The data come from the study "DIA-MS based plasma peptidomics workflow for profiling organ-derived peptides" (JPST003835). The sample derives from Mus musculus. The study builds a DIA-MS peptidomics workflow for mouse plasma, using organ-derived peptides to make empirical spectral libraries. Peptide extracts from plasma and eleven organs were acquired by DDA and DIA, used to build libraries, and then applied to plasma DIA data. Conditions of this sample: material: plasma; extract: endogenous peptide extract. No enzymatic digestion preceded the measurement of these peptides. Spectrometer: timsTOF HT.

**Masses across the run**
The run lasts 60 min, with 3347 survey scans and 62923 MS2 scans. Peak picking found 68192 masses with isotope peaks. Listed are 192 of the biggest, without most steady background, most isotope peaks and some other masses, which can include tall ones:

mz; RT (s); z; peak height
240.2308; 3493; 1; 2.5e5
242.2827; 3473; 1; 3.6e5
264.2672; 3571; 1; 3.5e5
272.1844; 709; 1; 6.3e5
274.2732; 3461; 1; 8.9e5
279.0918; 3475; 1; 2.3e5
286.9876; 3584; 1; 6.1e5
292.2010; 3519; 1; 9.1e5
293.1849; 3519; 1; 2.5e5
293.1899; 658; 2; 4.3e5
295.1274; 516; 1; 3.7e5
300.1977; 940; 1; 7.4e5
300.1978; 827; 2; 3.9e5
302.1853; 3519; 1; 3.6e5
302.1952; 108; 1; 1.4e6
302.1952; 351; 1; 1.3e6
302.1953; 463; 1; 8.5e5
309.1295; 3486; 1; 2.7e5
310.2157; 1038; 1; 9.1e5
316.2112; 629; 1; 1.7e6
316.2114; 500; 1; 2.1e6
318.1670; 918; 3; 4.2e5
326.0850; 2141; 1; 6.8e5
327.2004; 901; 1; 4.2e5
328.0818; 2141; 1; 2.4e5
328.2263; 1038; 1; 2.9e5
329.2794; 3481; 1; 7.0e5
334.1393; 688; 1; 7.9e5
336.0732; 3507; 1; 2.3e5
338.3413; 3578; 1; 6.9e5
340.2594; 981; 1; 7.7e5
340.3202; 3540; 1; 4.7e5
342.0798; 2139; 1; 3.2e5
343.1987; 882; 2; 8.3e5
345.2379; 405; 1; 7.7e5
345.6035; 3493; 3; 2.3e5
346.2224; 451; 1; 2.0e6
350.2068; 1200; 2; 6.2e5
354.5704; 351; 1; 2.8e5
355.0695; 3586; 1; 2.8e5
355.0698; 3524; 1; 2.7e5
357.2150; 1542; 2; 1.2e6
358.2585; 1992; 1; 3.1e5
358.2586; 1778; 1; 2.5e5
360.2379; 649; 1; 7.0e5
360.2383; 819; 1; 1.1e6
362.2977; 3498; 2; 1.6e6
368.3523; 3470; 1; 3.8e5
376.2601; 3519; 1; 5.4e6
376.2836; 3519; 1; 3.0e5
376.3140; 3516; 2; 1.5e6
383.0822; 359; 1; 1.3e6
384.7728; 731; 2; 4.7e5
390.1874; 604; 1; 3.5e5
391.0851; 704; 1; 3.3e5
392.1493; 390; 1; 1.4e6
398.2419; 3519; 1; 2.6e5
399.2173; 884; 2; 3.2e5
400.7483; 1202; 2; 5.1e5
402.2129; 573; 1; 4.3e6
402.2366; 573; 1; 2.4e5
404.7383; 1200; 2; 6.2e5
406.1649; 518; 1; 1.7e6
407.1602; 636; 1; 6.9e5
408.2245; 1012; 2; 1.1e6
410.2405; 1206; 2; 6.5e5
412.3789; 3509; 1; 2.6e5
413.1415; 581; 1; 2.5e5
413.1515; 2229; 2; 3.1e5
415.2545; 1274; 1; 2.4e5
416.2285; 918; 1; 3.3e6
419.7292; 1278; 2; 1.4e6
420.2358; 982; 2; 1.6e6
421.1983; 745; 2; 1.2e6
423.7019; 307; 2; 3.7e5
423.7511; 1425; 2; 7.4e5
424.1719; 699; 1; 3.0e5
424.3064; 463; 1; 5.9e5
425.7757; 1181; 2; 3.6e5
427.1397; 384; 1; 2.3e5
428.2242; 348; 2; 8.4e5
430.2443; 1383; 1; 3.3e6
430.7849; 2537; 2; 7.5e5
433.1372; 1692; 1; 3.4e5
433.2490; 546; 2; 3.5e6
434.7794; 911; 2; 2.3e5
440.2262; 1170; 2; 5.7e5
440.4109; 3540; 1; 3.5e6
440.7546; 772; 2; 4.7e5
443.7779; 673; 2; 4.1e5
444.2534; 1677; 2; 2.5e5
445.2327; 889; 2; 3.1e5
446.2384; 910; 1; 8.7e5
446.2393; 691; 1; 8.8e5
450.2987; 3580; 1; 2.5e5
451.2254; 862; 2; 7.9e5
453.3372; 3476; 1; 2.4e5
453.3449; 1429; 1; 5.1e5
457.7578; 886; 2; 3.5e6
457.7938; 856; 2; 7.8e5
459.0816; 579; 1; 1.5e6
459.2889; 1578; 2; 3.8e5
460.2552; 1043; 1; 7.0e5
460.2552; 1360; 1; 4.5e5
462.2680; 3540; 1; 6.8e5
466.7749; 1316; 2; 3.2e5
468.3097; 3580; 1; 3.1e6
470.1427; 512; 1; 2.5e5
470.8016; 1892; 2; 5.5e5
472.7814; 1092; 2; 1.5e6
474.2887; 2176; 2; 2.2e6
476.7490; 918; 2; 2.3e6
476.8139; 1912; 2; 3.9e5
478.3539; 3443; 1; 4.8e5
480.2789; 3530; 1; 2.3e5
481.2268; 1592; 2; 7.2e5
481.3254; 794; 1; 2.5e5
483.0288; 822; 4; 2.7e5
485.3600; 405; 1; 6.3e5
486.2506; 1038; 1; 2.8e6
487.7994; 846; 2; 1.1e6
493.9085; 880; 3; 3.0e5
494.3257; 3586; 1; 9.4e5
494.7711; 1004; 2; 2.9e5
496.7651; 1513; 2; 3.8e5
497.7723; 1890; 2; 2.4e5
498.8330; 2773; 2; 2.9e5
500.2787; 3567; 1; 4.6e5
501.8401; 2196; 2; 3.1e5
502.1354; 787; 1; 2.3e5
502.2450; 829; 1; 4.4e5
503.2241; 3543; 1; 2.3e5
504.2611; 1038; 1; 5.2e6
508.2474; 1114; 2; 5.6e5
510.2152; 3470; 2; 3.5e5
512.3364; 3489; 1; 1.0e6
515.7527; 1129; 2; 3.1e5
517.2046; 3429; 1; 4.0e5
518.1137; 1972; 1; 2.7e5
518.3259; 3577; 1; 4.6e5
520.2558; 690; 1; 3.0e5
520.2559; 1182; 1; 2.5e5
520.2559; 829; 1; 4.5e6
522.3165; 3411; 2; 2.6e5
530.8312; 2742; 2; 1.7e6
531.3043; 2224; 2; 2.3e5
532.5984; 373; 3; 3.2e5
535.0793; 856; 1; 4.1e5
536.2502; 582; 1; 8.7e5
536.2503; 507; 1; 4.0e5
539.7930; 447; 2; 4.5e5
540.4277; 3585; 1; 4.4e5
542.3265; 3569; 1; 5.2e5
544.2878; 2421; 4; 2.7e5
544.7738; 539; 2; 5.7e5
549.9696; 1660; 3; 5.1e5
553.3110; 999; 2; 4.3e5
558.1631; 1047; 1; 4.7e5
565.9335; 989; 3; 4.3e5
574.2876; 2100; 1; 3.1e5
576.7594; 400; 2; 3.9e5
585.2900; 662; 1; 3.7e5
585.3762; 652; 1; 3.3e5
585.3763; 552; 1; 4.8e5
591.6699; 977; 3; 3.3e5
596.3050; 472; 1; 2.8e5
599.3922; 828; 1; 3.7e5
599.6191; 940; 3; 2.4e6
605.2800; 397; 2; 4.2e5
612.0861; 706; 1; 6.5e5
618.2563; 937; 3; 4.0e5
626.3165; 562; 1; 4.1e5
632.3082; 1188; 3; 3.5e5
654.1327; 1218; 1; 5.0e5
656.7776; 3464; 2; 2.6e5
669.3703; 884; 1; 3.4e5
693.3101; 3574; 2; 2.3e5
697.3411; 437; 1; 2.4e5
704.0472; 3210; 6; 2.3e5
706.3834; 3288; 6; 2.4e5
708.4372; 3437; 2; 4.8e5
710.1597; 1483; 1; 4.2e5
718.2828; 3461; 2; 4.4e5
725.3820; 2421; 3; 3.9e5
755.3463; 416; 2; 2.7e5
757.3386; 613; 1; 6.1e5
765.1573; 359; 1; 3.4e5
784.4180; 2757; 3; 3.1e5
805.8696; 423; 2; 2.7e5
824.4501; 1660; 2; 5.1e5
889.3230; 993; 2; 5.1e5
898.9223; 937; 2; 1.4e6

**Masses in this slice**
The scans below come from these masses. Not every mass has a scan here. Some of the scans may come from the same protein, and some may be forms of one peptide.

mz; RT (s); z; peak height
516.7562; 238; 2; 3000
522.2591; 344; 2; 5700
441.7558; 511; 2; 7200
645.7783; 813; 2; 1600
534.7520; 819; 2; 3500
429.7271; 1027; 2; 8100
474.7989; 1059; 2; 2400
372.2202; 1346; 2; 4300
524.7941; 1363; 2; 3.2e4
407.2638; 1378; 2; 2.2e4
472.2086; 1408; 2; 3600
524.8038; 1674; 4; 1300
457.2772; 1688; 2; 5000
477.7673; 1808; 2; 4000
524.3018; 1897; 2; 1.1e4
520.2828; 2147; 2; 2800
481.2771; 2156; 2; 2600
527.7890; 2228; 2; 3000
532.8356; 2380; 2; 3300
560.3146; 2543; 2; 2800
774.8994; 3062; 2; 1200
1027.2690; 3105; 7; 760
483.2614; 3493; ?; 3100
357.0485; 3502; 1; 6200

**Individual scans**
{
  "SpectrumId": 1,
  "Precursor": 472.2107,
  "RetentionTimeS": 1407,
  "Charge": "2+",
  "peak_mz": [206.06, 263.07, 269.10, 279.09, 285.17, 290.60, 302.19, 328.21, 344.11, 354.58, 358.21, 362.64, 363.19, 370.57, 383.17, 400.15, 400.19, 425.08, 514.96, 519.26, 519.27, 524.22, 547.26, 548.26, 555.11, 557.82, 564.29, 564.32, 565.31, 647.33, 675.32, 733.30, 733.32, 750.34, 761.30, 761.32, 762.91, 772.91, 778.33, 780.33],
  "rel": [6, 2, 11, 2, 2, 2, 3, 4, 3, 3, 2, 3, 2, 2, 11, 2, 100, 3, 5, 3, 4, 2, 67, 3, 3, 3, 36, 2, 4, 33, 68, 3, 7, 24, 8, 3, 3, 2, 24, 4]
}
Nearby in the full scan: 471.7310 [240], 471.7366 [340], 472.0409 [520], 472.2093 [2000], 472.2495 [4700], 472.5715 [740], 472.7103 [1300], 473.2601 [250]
Sequences that fit:
- RGADFQCF (99%)
Protein: Collagen alpha-1(XVIII) chain (Col18a1, P39061)
Fragment matches: 400.19 (b(4)) | 675.32 (b(6)) | 547.26 (b(5)) | 647.33 (a(6)) | 778.33 (b(7)) | 750.34 (a(7)) | 383.17 (b(4)-NH3) | 269.10 (y(2)) | 761.30 (b(7)-NH3) | 519.27 (a(5)) | 285.17 (b(3))

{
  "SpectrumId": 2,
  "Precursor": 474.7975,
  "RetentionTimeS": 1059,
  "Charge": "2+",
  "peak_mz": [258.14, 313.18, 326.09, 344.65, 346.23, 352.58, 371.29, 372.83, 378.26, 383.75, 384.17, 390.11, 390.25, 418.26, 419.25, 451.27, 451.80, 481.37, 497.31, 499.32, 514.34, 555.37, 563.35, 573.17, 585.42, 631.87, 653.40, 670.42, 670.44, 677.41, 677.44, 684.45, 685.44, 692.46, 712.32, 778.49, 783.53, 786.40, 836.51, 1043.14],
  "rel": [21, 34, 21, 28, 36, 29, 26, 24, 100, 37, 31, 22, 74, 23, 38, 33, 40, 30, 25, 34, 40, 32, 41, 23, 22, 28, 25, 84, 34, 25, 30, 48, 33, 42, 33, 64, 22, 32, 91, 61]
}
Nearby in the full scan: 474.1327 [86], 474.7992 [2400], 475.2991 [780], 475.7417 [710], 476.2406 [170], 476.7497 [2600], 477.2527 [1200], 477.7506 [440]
Sequences that fit:
- IGSKIKGVF (99%)
Protein: Sorting nexin-14 (Snx14, Q8BHY8)
Fragment matches: 778.49 (y(7)) | 684.45 (b(7)) | 563.35 (y(5)) | 383.75 (b(8)-NH3^2) | 346.23 (y(6)^2) | 499.32 (b(5)) | 418.26 (y(8)^2) | 258.14 (b(3))

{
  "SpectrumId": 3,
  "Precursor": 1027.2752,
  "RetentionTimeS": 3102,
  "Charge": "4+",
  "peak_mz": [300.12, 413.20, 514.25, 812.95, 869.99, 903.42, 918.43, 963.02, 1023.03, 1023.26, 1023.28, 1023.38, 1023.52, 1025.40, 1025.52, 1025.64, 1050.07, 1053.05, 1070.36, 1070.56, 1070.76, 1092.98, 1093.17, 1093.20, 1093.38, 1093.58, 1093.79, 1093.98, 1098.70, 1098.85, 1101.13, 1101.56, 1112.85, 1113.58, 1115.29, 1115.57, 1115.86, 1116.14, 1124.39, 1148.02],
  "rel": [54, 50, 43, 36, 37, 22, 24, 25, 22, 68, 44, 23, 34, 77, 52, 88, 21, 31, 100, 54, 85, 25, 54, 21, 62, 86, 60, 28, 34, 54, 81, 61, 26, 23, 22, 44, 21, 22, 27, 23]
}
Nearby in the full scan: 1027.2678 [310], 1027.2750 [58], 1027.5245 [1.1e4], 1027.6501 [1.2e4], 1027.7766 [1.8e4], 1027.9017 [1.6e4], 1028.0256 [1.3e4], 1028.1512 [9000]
Sequences that fit: no peptide assigned

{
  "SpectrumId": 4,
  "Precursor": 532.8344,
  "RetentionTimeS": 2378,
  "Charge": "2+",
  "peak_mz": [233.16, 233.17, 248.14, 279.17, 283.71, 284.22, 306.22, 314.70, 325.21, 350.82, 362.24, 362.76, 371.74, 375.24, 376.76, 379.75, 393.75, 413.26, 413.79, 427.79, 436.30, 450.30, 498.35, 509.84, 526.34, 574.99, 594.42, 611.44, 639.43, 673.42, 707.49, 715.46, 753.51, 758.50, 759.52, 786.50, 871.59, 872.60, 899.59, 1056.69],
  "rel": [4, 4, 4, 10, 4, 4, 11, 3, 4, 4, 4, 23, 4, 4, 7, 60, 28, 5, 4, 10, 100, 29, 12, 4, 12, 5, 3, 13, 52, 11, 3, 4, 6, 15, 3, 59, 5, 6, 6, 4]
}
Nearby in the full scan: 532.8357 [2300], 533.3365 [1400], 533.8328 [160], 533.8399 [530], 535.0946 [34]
Sequences that fit:
- AGRKLLFLF (90%)
Protein: Junctional adhesion molecule A (F11r, O88792)
Fragment matches: 786.50 (b(7)) | 639.43 (b(6)) | 450.30 (b(8)^2) | 393.75 (b(7)^2) | 758.50 (a(7)) | 611.44 (a(6)) | 526.34 (b(5)) | 498.35 (a(5)) | 279.17 (y(2)) | 899.59 (b(8)) | 871.59 (a(8)) | 413.26 (b(4))

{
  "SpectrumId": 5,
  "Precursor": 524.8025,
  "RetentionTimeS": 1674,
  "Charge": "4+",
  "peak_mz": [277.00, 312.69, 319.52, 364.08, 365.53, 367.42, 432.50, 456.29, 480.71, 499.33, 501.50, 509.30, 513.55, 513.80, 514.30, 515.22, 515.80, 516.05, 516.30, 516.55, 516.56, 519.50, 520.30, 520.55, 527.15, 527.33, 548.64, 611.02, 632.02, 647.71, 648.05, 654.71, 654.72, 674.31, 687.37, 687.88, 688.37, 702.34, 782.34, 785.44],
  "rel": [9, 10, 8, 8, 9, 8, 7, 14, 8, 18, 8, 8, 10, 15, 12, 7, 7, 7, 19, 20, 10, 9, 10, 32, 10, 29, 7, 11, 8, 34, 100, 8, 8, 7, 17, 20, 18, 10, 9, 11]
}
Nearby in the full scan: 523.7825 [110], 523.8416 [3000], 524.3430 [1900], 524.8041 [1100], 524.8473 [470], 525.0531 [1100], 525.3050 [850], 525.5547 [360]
Sequences that fit:
- SVRLAPVYQRLLERMKH (90%)
Protein: Transforming growth factor-beta-induced protein ig-h3 (Tgfbi, P82198)
Fragment matches: 647.71 (b(16)^3) | 520.55 (precursor-NH3^4) | 527.33 (b(5)) | 499.33 (a(5)) | 687.37 (y(10)^2) | 456.29 (b(4)) | 785.44 (y(12)^2) | 520.30 (precursor-H2O^4) | 312.69 (b(6)^2) | 509.30 (b(13)^3)

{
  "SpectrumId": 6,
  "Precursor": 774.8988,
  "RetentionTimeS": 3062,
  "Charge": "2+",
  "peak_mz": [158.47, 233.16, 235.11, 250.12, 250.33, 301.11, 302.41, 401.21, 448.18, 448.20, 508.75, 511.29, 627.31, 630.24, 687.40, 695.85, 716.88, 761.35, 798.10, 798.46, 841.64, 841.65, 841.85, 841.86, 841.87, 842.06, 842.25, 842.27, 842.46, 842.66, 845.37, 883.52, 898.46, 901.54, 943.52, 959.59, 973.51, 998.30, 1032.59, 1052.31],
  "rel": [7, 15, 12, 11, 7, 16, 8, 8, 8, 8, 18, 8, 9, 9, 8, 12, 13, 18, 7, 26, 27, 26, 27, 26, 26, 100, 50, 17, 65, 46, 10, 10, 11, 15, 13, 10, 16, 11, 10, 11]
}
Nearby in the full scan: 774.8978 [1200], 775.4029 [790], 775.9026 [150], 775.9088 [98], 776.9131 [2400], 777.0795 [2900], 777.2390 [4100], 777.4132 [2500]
Sequences that fit: no confident match

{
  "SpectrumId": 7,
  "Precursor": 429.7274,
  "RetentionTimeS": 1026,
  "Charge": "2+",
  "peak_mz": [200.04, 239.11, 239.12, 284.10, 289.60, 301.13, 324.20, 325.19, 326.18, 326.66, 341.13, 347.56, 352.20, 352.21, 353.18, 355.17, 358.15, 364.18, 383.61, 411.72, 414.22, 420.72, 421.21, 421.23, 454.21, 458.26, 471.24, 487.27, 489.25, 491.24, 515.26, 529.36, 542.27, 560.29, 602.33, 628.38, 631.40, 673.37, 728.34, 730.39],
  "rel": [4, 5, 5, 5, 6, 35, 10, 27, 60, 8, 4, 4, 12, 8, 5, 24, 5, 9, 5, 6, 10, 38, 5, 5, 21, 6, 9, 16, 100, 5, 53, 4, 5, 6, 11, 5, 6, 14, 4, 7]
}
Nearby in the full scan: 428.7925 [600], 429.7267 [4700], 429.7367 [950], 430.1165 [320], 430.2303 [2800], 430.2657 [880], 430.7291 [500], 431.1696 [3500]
Sequences that fit:
- QGAIYHGL (99%)
Protein: Afadin (Afdn, Q9QZQ1)
Fragment matches: 489.25 (y(4)) | 326.18 (y(3)) | 515.26 (b(5)-H2O) | 420.72 (precursor-H2O^2) | 301.13 (YH internal) | 355.17 (b(7)-H2O^2) | 673.37 (y(6)) | 352.20 (b(4)-H2O) | 602.33 (y(5)) | 414.22 (IYH internal) | 364.18 (b(7)^2) | 471.24 (y(4)-H2O) | 326.66 (b(6)-H2O^2) | 730.39 (y(7)) | 239.11 (b(3)-H2O) | 353.18 (b(4)-NH3) | 421.21 (precursor-NH3^2) | 358.15 (YHG internal)

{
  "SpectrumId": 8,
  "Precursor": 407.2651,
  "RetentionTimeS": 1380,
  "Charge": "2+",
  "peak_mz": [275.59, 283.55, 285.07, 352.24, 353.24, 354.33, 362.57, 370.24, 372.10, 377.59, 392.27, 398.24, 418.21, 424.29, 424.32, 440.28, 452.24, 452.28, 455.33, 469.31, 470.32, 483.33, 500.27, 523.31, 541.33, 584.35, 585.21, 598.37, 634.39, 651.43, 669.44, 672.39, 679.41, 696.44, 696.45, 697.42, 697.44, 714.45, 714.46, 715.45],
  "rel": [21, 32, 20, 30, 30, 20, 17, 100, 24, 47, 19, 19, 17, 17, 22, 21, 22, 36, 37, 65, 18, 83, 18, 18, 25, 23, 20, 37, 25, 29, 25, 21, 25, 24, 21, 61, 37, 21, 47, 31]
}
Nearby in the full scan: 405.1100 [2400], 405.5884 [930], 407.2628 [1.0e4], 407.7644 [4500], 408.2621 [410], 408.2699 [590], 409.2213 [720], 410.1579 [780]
Sequences that fit:
- VGAKILNV (85%)
Protein: Collagen alpha-1(XVIII) chain (Col18a1, P39061)
Fragment matches: 469.31 (b(5)) | 697.42 (y(7)-NH3) | 452.28 (b(5)-NH3) | 679.41 (b(7)-NH3) | 696.44 (b(7)) | 714.45 (y(7))

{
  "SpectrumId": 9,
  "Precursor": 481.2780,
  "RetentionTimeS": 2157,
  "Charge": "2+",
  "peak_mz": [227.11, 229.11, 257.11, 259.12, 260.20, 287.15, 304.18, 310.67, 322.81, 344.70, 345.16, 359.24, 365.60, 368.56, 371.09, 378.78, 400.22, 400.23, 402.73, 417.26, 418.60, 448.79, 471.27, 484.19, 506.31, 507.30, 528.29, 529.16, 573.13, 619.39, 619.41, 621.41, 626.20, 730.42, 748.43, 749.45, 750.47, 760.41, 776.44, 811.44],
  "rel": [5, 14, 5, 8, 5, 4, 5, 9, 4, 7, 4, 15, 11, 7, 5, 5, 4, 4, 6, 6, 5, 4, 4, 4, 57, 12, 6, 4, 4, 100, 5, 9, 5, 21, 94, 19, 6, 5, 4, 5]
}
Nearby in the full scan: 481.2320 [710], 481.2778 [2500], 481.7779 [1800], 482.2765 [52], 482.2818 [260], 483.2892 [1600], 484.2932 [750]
Sequences that fit:
- GGVELFRAL (99%)
Protein: Nuclear receptor ROR-gamma (Rorc, P51450)
Fragment matches: 619.39 (y(5)) | 748.43 (y(6)) | 506.31 (y(4)) | 730.42 (y(6)-H2O) | 359.24 (y(3)) | 304.18 (FR internal)

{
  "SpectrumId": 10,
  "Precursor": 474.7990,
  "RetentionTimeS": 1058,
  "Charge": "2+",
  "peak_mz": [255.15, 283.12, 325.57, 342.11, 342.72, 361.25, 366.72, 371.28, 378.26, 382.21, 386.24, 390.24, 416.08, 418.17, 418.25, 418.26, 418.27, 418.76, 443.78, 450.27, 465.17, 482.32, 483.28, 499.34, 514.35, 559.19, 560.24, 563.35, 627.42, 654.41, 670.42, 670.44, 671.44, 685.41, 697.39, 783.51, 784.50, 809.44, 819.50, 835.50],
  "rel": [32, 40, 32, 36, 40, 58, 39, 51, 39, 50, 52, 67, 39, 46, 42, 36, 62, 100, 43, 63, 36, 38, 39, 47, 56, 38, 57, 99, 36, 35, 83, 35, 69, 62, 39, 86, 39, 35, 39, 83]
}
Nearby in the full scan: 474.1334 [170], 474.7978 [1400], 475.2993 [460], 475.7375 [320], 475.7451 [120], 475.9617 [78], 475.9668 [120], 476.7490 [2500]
Sequences that fit:
- IGSKIKGVF (99%)
Protein: Sorting nexin-14 (Snx14, Q8BHY8)
Fragment matches: 563.35 (y(5)) | 783.51 (b(8)) | 835.50 (y(8)) | 450.27 (y(4)) | 386.24 (b(4)) | 418.25 (y(8)^2) | 342.72 (b(7)^2) | 627.42 (b(6))

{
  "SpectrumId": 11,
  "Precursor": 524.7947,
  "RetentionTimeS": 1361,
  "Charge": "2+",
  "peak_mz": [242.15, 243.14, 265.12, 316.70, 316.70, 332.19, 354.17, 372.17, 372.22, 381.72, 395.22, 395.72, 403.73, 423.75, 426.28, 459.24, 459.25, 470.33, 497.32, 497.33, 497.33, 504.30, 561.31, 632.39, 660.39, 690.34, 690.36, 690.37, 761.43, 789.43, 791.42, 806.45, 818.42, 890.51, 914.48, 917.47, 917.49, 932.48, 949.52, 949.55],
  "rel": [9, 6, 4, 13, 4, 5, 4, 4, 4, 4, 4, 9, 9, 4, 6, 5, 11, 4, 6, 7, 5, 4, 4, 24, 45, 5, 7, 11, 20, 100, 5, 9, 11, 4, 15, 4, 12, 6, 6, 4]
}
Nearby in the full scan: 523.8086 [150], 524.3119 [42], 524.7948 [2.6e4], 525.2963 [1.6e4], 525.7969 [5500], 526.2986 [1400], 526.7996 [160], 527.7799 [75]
Sequences that fit:
- VGIRAYEQL (99%)
Protein: Sodium-coupled neutral amino acid transporter 3 (Slc38a3, Q9DCP2) (or a close relative)
Fragment matches: 789.43 (b(7)) | 660.39 (b(6)) | 632.39 (a(6)) | 917.49 (b(8)) | 459.25 (b(8)^2) | 243.14 (y(2)-NH3) | 932.48 (y(8)-NH3) | 426.28 (b(4)) | 949.52 (y(8)) | 497.32 (b(5)) | 504.30 (IRAY internal) | 372.17 (y(3)-NH3) | 395.22 (b(7)^2)

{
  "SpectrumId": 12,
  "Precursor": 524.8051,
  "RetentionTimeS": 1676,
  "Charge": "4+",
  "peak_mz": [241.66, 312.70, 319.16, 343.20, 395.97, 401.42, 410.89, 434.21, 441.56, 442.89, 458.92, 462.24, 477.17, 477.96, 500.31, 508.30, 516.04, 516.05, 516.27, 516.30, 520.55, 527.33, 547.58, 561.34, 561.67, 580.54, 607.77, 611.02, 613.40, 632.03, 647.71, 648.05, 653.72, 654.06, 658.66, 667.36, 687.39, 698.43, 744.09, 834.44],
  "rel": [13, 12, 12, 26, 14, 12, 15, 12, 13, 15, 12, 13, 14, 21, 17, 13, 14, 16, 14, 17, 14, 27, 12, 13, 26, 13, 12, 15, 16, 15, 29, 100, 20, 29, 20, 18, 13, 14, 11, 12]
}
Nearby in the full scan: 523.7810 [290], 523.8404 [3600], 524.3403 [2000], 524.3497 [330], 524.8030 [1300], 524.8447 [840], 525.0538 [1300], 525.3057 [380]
Same precursor as scan 5 and at about the same time. Recurring here: that scan's b(5), b(6)^2, b(16)^3 and y(10)^2.
Sequences that fit:
- SVRLAPVYQRLLERMKH (90%)
Protein: Transforming growth factor-beta-induced protein ig-h3 (Tgfbi, P82198)
Fragment matches: 647.71 (b(16)^3) | 527.33 (b(5)) | 343.20 (b(3)) | 520.55 (precursor-NH3^4) | 687.39 (y(10)^2) | 561.34 (b(14)^3) | 312.70 (b(6)^2)

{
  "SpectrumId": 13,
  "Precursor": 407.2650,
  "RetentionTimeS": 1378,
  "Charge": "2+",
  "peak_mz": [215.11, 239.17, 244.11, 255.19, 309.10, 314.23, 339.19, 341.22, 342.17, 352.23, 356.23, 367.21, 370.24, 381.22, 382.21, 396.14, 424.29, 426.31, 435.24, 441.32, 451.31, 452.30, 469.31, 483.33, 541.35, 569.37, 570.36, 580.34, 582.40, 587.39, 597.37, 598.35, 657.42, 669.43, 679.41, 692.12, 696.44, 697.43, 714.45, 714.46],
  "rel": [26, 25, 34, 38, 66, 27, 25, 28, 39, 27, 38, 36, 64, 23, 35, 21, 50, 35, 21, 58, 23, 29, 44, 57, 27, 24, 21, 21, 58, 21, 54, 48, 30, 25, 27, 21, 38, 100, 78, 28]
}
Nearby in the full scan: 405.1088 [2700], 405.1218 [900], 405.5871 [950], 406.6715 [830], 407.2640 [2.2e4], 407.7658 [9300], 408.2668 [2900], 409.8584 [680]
The same precursor as scan 8 and at about the same time. The peaks in common include that scan's b(5), b(7) and y(7).
Sequences that fit:
- VGAKILNV (95%)
Protein: Collagen alpha-1(XVIII) chain (Col18a1, P39061)
Fragment matches: 697.43 (y(7)-NH3) | 714.45 (y(7)) | 370.24 (GAKI internal) | 441.32 (a(5)) | 582.40 (b(6)) | 469.31 (b(5)) | 356.23 (b(4)) | 696.44 (b(7)) | 657.42 (y(6)) | 341.22 (ILN internal) | 679.41 (b(7)-NH3) | 569.37 (y(5)-NH3) | 451.31 (b(5)-H2O)

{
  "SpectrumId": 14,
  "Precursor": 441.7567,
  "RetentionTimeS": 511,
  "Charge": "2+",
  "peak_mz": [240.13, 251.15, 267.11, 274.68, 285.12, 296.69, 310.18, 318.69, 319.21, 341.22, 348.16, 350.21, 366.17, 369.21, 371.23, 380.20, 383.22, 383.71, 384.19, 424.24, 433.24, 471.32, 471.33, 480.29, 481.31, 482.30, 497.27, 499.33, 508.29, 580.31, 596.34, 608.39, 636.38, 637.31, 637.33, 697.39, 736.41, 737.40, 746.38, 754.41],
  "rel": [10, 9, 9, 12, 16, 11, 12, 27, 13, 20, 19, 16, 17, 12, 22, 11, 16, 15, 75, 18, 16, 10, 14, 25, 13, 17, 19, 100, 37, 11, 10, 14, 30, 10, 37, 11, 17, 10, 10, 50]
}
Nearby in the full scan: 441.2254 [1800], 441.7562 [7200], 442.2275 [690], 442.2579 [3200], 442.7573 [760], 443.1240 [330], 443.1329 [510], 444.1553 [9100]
Sequences that fit:
- KGTVIHEV (99%)
Protein: Transcription factor E4F1 (E4f1, Q8CCE9)
Fragment matches: 499.33 (b(5)) | 384.19 (y(3)) | 754.41 (y(7)) | 636.38 (b(6)) | 318.69 (b(6)^2) | 371.23 (GTVI internal) | 497.27 (y(4)) | 366.17 (y(3)-H2O) | 736.41 (y(7)-H2O) | 482.30 (b(5)-NH3) | 433.24 (precursor-NH3^2) | 383.22 (b(7)^2) | 471.33 (a(5)) | 608.39 (a(6)) | 481.31 (b(5)-H2O) | 310.18 (b(6)-NH3^2) | 369.21 (b(4)-NH3) | 697.39 (y(6)) | 240.13 (y(4)-H2O^2) | 596.34 (y(5))

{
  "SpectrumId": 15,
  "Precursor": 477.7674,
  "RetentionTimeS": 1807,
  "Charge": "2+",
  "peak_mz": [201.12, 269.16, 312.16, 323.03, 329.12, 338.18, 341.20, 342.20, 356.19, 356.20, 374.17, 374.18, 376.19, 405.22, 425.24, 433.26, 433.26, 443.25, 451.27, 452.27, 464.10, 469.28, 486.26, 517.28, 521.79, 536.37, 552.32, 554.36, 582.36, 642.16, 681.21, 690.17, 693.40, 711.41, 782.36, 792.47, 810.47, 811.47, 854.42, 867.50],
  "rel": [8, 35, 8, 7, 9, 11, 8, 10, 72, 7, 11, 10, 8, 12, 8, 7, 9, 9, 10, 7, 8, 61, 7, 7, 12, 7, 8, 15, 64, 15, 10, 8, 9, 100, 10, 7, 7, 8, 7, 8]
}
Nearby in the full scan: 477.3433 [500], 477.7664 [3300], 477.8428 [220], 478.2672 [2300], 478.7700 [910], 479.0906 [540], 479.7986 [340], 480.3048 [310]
Sequences that fit:
- SGVEIISHL (99%)
Protein: Pyridoxal phosphate phosphatase PHOSPHO2 (Phospho2, Q9D9M5)
Fragment matches: 711.41 (y(6)) | 356.19 (y(3)) | 582.36 (y(5)) | 469.28 (y(4)) | 269.16 (y(2)) | 338.18 (y(3)-H2O) | 451.27 (y(4)-H2O) | 693.40 (y(6)-H2O) | 443.25 (EIIS internal) | 425.24 (y(8)-H2O^2) | 867.50 (y(8)) | 486.26 (b(5)) | 792.47 (y(7)-H2O) | 810.47 (y(7)) | 356.20 (y(6)^2)

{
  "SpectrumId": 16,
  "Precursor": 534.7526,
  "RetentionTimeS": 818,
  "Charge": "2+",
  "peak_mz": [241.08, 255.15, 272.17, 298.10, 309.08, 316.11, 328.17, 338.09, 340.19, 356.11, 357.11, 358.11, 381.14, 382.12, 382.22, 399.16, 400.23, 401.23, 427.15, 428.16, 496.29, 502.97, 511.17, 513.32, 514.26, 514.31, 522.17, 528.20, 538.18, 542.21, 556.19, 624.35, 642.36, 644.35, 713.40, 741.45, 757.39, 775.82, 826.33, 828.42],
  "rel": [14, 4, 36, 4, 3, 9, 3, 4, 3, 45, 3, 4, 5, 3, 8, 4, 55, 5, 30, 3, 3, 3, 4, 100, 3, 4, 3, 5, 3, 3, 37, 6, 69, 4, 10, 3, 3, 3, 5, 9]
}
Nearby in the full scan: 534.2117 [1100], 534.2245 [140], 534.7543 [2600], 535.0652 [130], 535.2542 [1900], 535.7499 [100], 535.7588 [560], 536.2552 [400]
Sequences that fit:
- [-17.0265]-QEDAELQPR (99%)
Protein: Cocaine- and amphetamine-regulated transcript protein (Cartpt, P56388)
Fragment matches: 513.32 (y(4)) | 642.36 (y(5)) | 400.23 (y(3)) | 356.11 (b(3)) | 556.19 (b(5)) | 272.17 (y(2)) | 427.15 (b(4)) | 241.08 (b(2)) | 713.40 (y(6)) | 828.42 (y(7)) | 382.22 (y(3)-H2O) | 624.35 (y(5)-H2O) | 528.20 (a(5)) | 255.15 (y(2)-NH3) | 538.18 (b(5)-H2O) | 496.29 (y(4)-NH3)

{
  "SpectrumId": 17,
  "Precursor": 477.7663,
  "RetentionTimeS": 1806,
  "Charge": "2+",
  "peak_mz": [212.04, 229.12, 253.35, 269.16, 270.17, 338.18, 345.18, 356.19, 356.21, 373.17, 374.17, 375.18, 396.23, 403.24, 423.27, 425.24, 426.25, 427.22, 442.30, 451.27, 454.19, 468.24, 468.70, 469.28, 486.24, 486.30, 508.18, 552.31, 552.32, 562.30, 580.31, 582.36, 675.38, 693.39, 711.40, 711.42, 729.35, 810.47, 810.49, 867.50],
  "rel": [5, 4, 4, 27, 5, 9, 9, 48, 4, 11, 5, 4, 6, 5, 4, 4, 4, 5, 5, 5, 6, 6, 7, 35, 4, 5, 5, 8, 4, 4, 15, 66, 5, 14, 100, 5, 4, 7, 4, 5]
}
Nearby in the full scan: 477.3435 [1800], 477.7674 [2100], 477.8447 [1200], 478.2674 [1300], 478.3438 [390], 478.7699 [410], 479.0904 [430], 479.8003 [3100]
The same precursor as scan 15 and at about the same time. Shared peaks include that scan's y(2), y(3), y(4), y(5), y(6), y(6)^2, y(7) and y(8).
Sequences that fit:
- SGVEIISHL (99%)
Protein: Pyridoxal phosphate phosphatase PHOSPHO2 (Phospho2, Q9D9M5)
Fragment matches: 711.40 (y(6)) | 582.36 (y(5)) | 356.19 (y(3)) | 469.28 (y(4)) | 269.16 (y(2)) | 693.39 (y(6)-H2O) | 373.17 (b(4)) | 345.18 (a(4)) | 338.18 (y(3)-H2O) | 810.47 (y(7)) | 468.24 (b(5)-H2O) | 451.27 (y(4)-H2O) | 867.50 (y(8)) | 356.21 (y(6)^2) | 229.12 (VE internal)

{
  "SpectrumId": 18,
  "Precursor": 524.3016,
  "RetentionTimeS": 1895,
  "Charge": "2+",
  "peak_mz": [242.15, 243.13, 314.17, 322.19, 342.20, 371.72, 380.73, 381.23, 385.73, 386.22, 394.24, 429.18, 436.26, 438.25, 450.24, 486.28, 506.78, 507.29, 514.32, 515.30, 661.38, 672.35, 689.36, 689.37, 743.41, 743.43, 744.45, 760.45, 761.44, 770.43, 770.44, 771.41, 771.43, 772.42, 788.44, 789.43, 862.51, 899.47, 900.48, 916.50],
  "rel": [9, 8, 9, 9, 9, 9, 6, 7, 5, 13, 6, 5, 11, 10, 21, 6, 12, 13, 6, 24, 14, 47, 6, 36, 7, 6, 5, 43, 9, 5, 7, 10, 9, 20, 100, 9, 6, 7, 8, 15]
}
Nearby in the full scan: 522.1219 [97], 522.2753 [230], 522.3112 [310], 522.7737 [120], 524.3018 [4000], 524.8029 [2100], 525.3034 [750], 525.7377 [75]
Sequences that fit:
- QGIRSFVQL (95%)
Protein: Collagen alpha-1(XVIII) chain (Col18a1, P39061)
Fragment matches: 788.44 (b(7)) | 672.35 (b(6)-NH3) | 760.45 (a(7)) | 689.37 (b(6)) | 515.30 (precursor-H2O^2) | 450.24 (b(8)-NH3^2) | 916.50 (b(8)) | 661.38 (a(6)) | 771.41 (b(7)-NH3) | 438.25 (b(4)-NH3) | 242.15 (y(2)-H2O) | 342.20 (y(3)-NH3) | 243.13 (y(2)-NH3) | 900.48 (b(8)-NH3 M+1) | 899.47 (b(8)-NH3) | 862.51 (y(7)) | 770.43 (b(7)-H2O)

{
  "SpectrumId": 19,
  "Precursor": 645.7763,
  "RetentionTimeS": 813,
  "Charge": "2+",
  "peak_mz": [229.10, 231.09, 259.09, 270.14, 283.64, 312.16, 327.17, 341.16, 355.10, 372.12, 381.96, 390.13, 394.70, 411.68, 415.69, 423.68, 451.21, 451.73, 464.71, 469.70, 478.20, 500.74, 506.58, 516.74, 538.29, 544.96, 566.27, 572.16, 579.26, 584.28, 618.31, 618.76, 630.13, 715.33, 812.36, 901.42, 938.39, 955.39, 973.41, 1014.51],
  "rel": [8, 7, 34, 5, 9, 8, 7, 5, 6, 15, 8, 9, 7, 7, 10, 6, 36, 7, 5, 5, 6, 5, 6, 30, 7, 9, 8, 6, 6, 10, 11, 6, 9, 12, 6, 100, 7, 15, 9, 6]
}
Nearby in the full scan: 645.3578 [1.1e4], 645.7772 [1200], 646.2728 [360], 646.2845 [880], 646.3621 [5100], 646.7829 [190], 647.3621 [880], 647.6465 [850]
Sequences that fit:
- EEMPGERGSPMA (90%)
Protein: Ameloblastin (Ambn, O55189)
Fragment matches: 901.42 (y(9)) | 451.21 (y(9)^2) | 259.09 (b(2)) | 516.74 (y(10)^2) | 955.39 (b(9)-H2O) | 372.12 (b(3)-H2O) | 618.31 (y(6)) | 584.28 (PGERGS internal) | 390.13 (b(3)) | 973.41 (b(9)) | 229.10 (MP internal) | 231.09 (a(2)) | 478.20 (b(9)-H2O^2)

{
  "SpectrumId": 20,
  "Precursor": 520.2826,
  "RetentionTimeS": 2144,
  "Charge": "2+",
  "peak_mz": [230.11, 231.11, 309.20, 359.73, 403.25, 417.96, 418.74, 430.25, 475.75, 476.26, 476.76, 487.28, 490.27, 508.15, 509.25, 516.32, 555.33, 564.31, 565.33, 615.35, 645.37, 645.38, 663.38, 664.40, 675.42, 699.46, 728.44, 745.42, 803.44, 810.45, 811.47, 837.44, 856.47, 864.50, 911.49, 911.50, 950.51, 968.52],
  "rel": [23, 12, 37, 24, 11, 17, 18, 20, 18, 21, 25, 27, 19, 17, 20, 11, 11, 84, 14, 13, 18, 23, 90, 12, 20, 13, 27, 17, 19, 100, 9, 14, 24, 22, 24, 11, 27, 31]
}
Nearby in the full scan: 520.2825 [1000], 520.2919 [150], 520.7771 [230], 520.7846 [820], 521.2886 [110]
Sequences that fit:
- AGTFVRLEF (99%)
Protein: Retinoic acid receptor responder protein 2 (Rarres2, Q9DD06)
Fragment matches: 810.45 (y(6)) | 663.38 (y(5)) | 564.31 (y(4)) | 968.52 (y(8)) | 950.51 (y(8)-H2O) | 856.47 (b(8)-H2O) | 230.11 (b(3)) | 476.26 (b(5)) | 475.75 (y(8)-H2O^2) | 645.37 (y(5)-H2O) | 403.25 (FVR internal) | 911.50 (y(7))

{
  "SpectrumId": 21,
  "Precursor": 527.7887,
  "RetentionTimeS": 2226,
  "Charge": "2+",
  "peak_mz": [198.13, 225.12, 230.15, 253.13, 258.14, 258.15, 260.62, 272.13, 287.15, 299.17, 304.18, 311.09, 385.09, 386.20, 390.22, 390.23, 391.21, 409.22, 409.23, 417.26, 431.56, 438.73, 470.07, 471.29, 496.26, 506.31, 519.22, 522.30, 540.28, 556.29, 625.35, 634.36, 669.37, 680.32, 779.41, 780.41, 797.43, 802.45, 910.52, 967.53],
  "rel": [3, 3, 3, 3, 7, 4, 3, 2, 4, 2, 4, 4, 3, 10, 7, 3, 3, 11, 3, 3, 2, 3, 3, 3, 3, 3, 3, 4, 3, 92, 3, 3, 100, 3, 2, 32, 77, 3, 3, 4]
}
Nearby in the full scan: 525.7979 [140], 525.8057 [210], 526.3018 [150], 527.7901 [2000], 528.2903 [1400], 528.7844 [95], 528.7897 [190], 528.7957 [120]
Sequences that fit:
- SGLQIFRSF (99%)
Protein: Peroxisomal targeting signal 2 receptor (Pex7, P97865)
Fragment matches: 669.37 (y(5)) | 556.29 (y(4)) | 797.43 (y(6)) | 780.41 (y(6)-NH3) | 409.22 (y(3)) | 386.20 (b(4)) | 390.22 (y(6)-H2O^2) | 967.53 (y(8)) | 258.15 (b(3)) | 304.18 (FR internal) | 417.26 (IFR internal) | 391.21 (y(3)-H2O) | 910.52 (y(7)) | 230.15 (a(3)) | 802.45 (b(7)) | 779.41 (y(6)-H2O) | 299.17 (GLQ internal)

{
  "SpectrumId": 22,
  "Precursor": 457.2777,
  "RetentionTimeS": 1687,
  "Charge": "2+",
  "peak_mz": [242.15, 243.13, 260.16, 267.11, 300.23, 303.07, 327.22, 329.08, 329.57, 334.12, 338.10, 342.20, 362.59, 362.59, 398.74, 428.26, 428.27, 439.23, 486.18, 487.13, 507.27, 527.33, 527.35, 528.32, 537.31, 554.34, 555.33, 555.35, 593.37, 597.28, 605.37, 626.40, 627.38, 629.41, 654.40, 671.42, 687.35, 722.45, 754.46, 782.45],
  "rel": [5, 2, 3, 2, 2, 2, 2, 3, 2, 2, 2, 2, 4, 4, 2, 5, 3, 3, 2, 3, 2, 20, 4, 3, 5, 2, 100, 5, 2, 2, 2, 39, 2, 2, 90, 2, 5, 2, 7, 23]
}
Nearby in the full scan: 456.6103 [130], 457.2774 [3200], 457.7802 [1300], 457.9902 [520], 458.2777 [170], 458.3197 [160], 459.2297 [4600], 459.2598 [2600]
Sequences that fit: not identified

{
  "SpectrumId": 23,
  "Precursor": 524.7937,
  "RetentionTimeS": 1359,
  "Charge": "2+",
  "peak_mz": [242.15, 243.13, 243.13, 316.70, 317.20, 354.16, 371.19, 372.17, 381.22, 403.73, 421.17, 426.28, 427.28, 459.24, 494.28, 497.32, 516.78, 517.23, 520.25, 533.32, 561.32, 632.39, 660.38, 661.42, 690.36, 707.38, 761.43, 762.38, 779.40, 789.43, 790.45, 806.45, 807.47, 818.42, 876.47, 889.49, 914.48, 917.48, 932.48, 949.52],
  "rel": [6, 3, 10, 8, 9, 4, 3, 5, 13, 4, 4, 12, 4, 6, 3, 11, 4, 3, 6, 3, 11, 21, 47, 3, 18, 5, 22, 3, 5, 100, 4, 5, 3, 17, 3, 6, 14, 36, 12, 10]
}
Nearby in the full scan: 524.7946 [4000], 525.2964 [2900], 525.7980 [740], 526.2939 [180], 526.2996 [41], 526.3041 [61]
Same precursor as scan 11 and at about the same time. The peaks in common include that scan's b(4), b(5), b(6), b(7), b(8), b(8)^2 and y(8).
Sequences that fit:
- VGIRAYEQL (99%)
Protein: Sodium-coupled neutral amino acid transporter 3 (Slc38a3, Q9DCP2) (or a close relative)
Fragment matches: 789.43 (b(7)) | 660.38 (b(6)) | 917.48 (b(8)) | 761.43 (a(7)) | 632.39 (a(6)) | 932.48 (y(8)-NH3) | 426.28 (b(4)) | 497.32 (b(5)) | 243.13 (y(2)-NH3) | 949.52 (y(8)) | 459.24 (b(8)^2) | 242.15 (y(2)-H2O) | 889.49 (a(8)) | 520.25 (RAYE internal) | 372.17 (y(3)-NH3) | 779.40 (y(6)) | 421.17 (YEQ internal) | 762.38 (y(6)-NH3) | 371.19 (y(3)-H2O)

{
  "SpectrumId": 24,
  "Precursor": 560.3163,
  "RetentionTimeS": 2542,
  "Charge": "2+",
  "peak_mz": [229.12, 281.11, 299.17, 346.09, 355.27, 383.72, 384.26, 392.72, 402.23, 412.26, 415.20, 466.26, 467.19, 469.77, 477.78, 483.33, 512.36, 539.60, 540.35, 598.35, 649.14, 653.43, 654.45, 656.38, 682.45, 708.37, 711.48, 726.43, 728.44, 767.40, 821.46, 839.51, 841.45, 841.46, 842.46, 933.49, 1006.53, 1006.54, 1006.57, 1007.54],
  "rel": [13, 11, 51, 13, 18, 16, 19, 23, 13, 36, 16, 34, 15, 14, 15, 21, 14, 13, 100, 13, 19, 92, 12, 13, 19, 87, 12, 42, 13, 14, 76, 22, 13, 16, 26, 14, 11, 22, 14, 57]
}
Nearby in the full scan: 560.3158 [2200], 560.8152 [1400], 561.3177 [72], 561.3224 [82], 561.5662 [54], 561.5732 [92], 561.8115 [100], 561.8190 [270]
Sequences that fit:
- IGQLKIWDF (99%)
Protein: Nucleoporin Nup43 (Nup43, P59235)
Fragment matches: 540.35 (b(5)) | 653.43 (b(6)) | 708.37 (y(5)) | 821.46 (y(6)) | 299.17 (b(3)) | 412.26 (b(4)) | 466.26 (y(7)-H2O^2) | 839.51 (b(7)) | 483.33 (QLKI internal) | 384.26 (a(4)) | 355.27 (LKI internal) | 477.78 (b(8)^2) | 467.19 (y(3)) | 512.36 (a(5)) | 402.23 (y(6)-H2O^2) | 281.11 (y(2)) | 1006.53 (y(8))

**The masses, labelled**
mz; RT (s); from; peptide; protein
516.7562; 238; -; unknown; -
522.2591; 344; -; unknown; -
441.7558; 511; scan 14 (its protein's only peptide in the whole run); KGTVIHEV; E4f1 (rests on one peptide)
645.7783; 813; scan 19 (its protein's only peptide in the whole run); EEMPGERGSPMA; Ambn (rests on one peptide)
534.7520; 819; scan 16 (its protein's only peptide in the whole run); [-17.0265]-QEDAELQPR; Cartpt (rests on one peptide)
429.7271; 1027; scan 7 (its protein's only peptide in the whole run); QGAIYHGL; Afdn (rests on one peptide)
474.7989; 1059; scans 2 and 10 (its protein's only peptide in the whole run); IGSKIKGVF; Snx14 (rests on one peptide)
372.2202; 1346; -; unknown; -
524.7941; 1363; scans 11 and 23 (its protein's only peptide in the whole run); VGIRAYEQL; Slc38a3 (or a close relative) (rests on one peptide)
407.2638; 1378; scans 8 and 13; VGAKILNV; Col18a1
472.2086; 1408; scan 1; RGADFQCF; Col18a1
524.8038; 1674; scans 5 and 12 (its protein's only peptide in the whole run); SVRLAPVYQRLLERMKH; Tgfbi (rests on one peptide)
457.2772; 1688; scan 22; unknown; -
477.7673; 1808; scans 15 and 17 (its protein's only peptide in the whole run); SGVEIISHL; Phospho2 (rests on one peptide)
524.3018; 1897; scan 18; QGIRSFVQL; Col18a1
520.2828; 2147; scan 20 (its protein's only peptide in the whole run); AGTFVRLEF; Rarres2 (rests on one peptide)
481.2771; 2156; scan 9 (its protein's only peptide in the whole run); GGVELFRAL; Rorc (rests on one peptide)
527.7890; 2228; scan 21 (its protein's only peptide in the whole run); SGLQIFRSF; Pex7 (rests on one peptide)
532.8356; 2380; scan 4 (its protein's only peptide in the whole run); AGRKLLFLF; F11r (rests on one peptide)
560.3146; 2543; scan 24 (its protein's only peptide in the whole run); IGQLKIWDF; Nup43 (rests on one peptide)
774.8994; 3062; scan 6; unknown; -
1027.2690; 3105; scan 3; unknown; -
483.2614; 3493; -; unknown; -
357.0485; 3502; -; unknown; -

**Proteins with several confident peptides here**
- Scans 1, 8, 13 and 18: 3 peptides of Collagen alpha-1(XVIII) chain (Col18a1, P39061). These scans cover residues 134-141, 143-151 and 1617-1624 of its 1774 residues.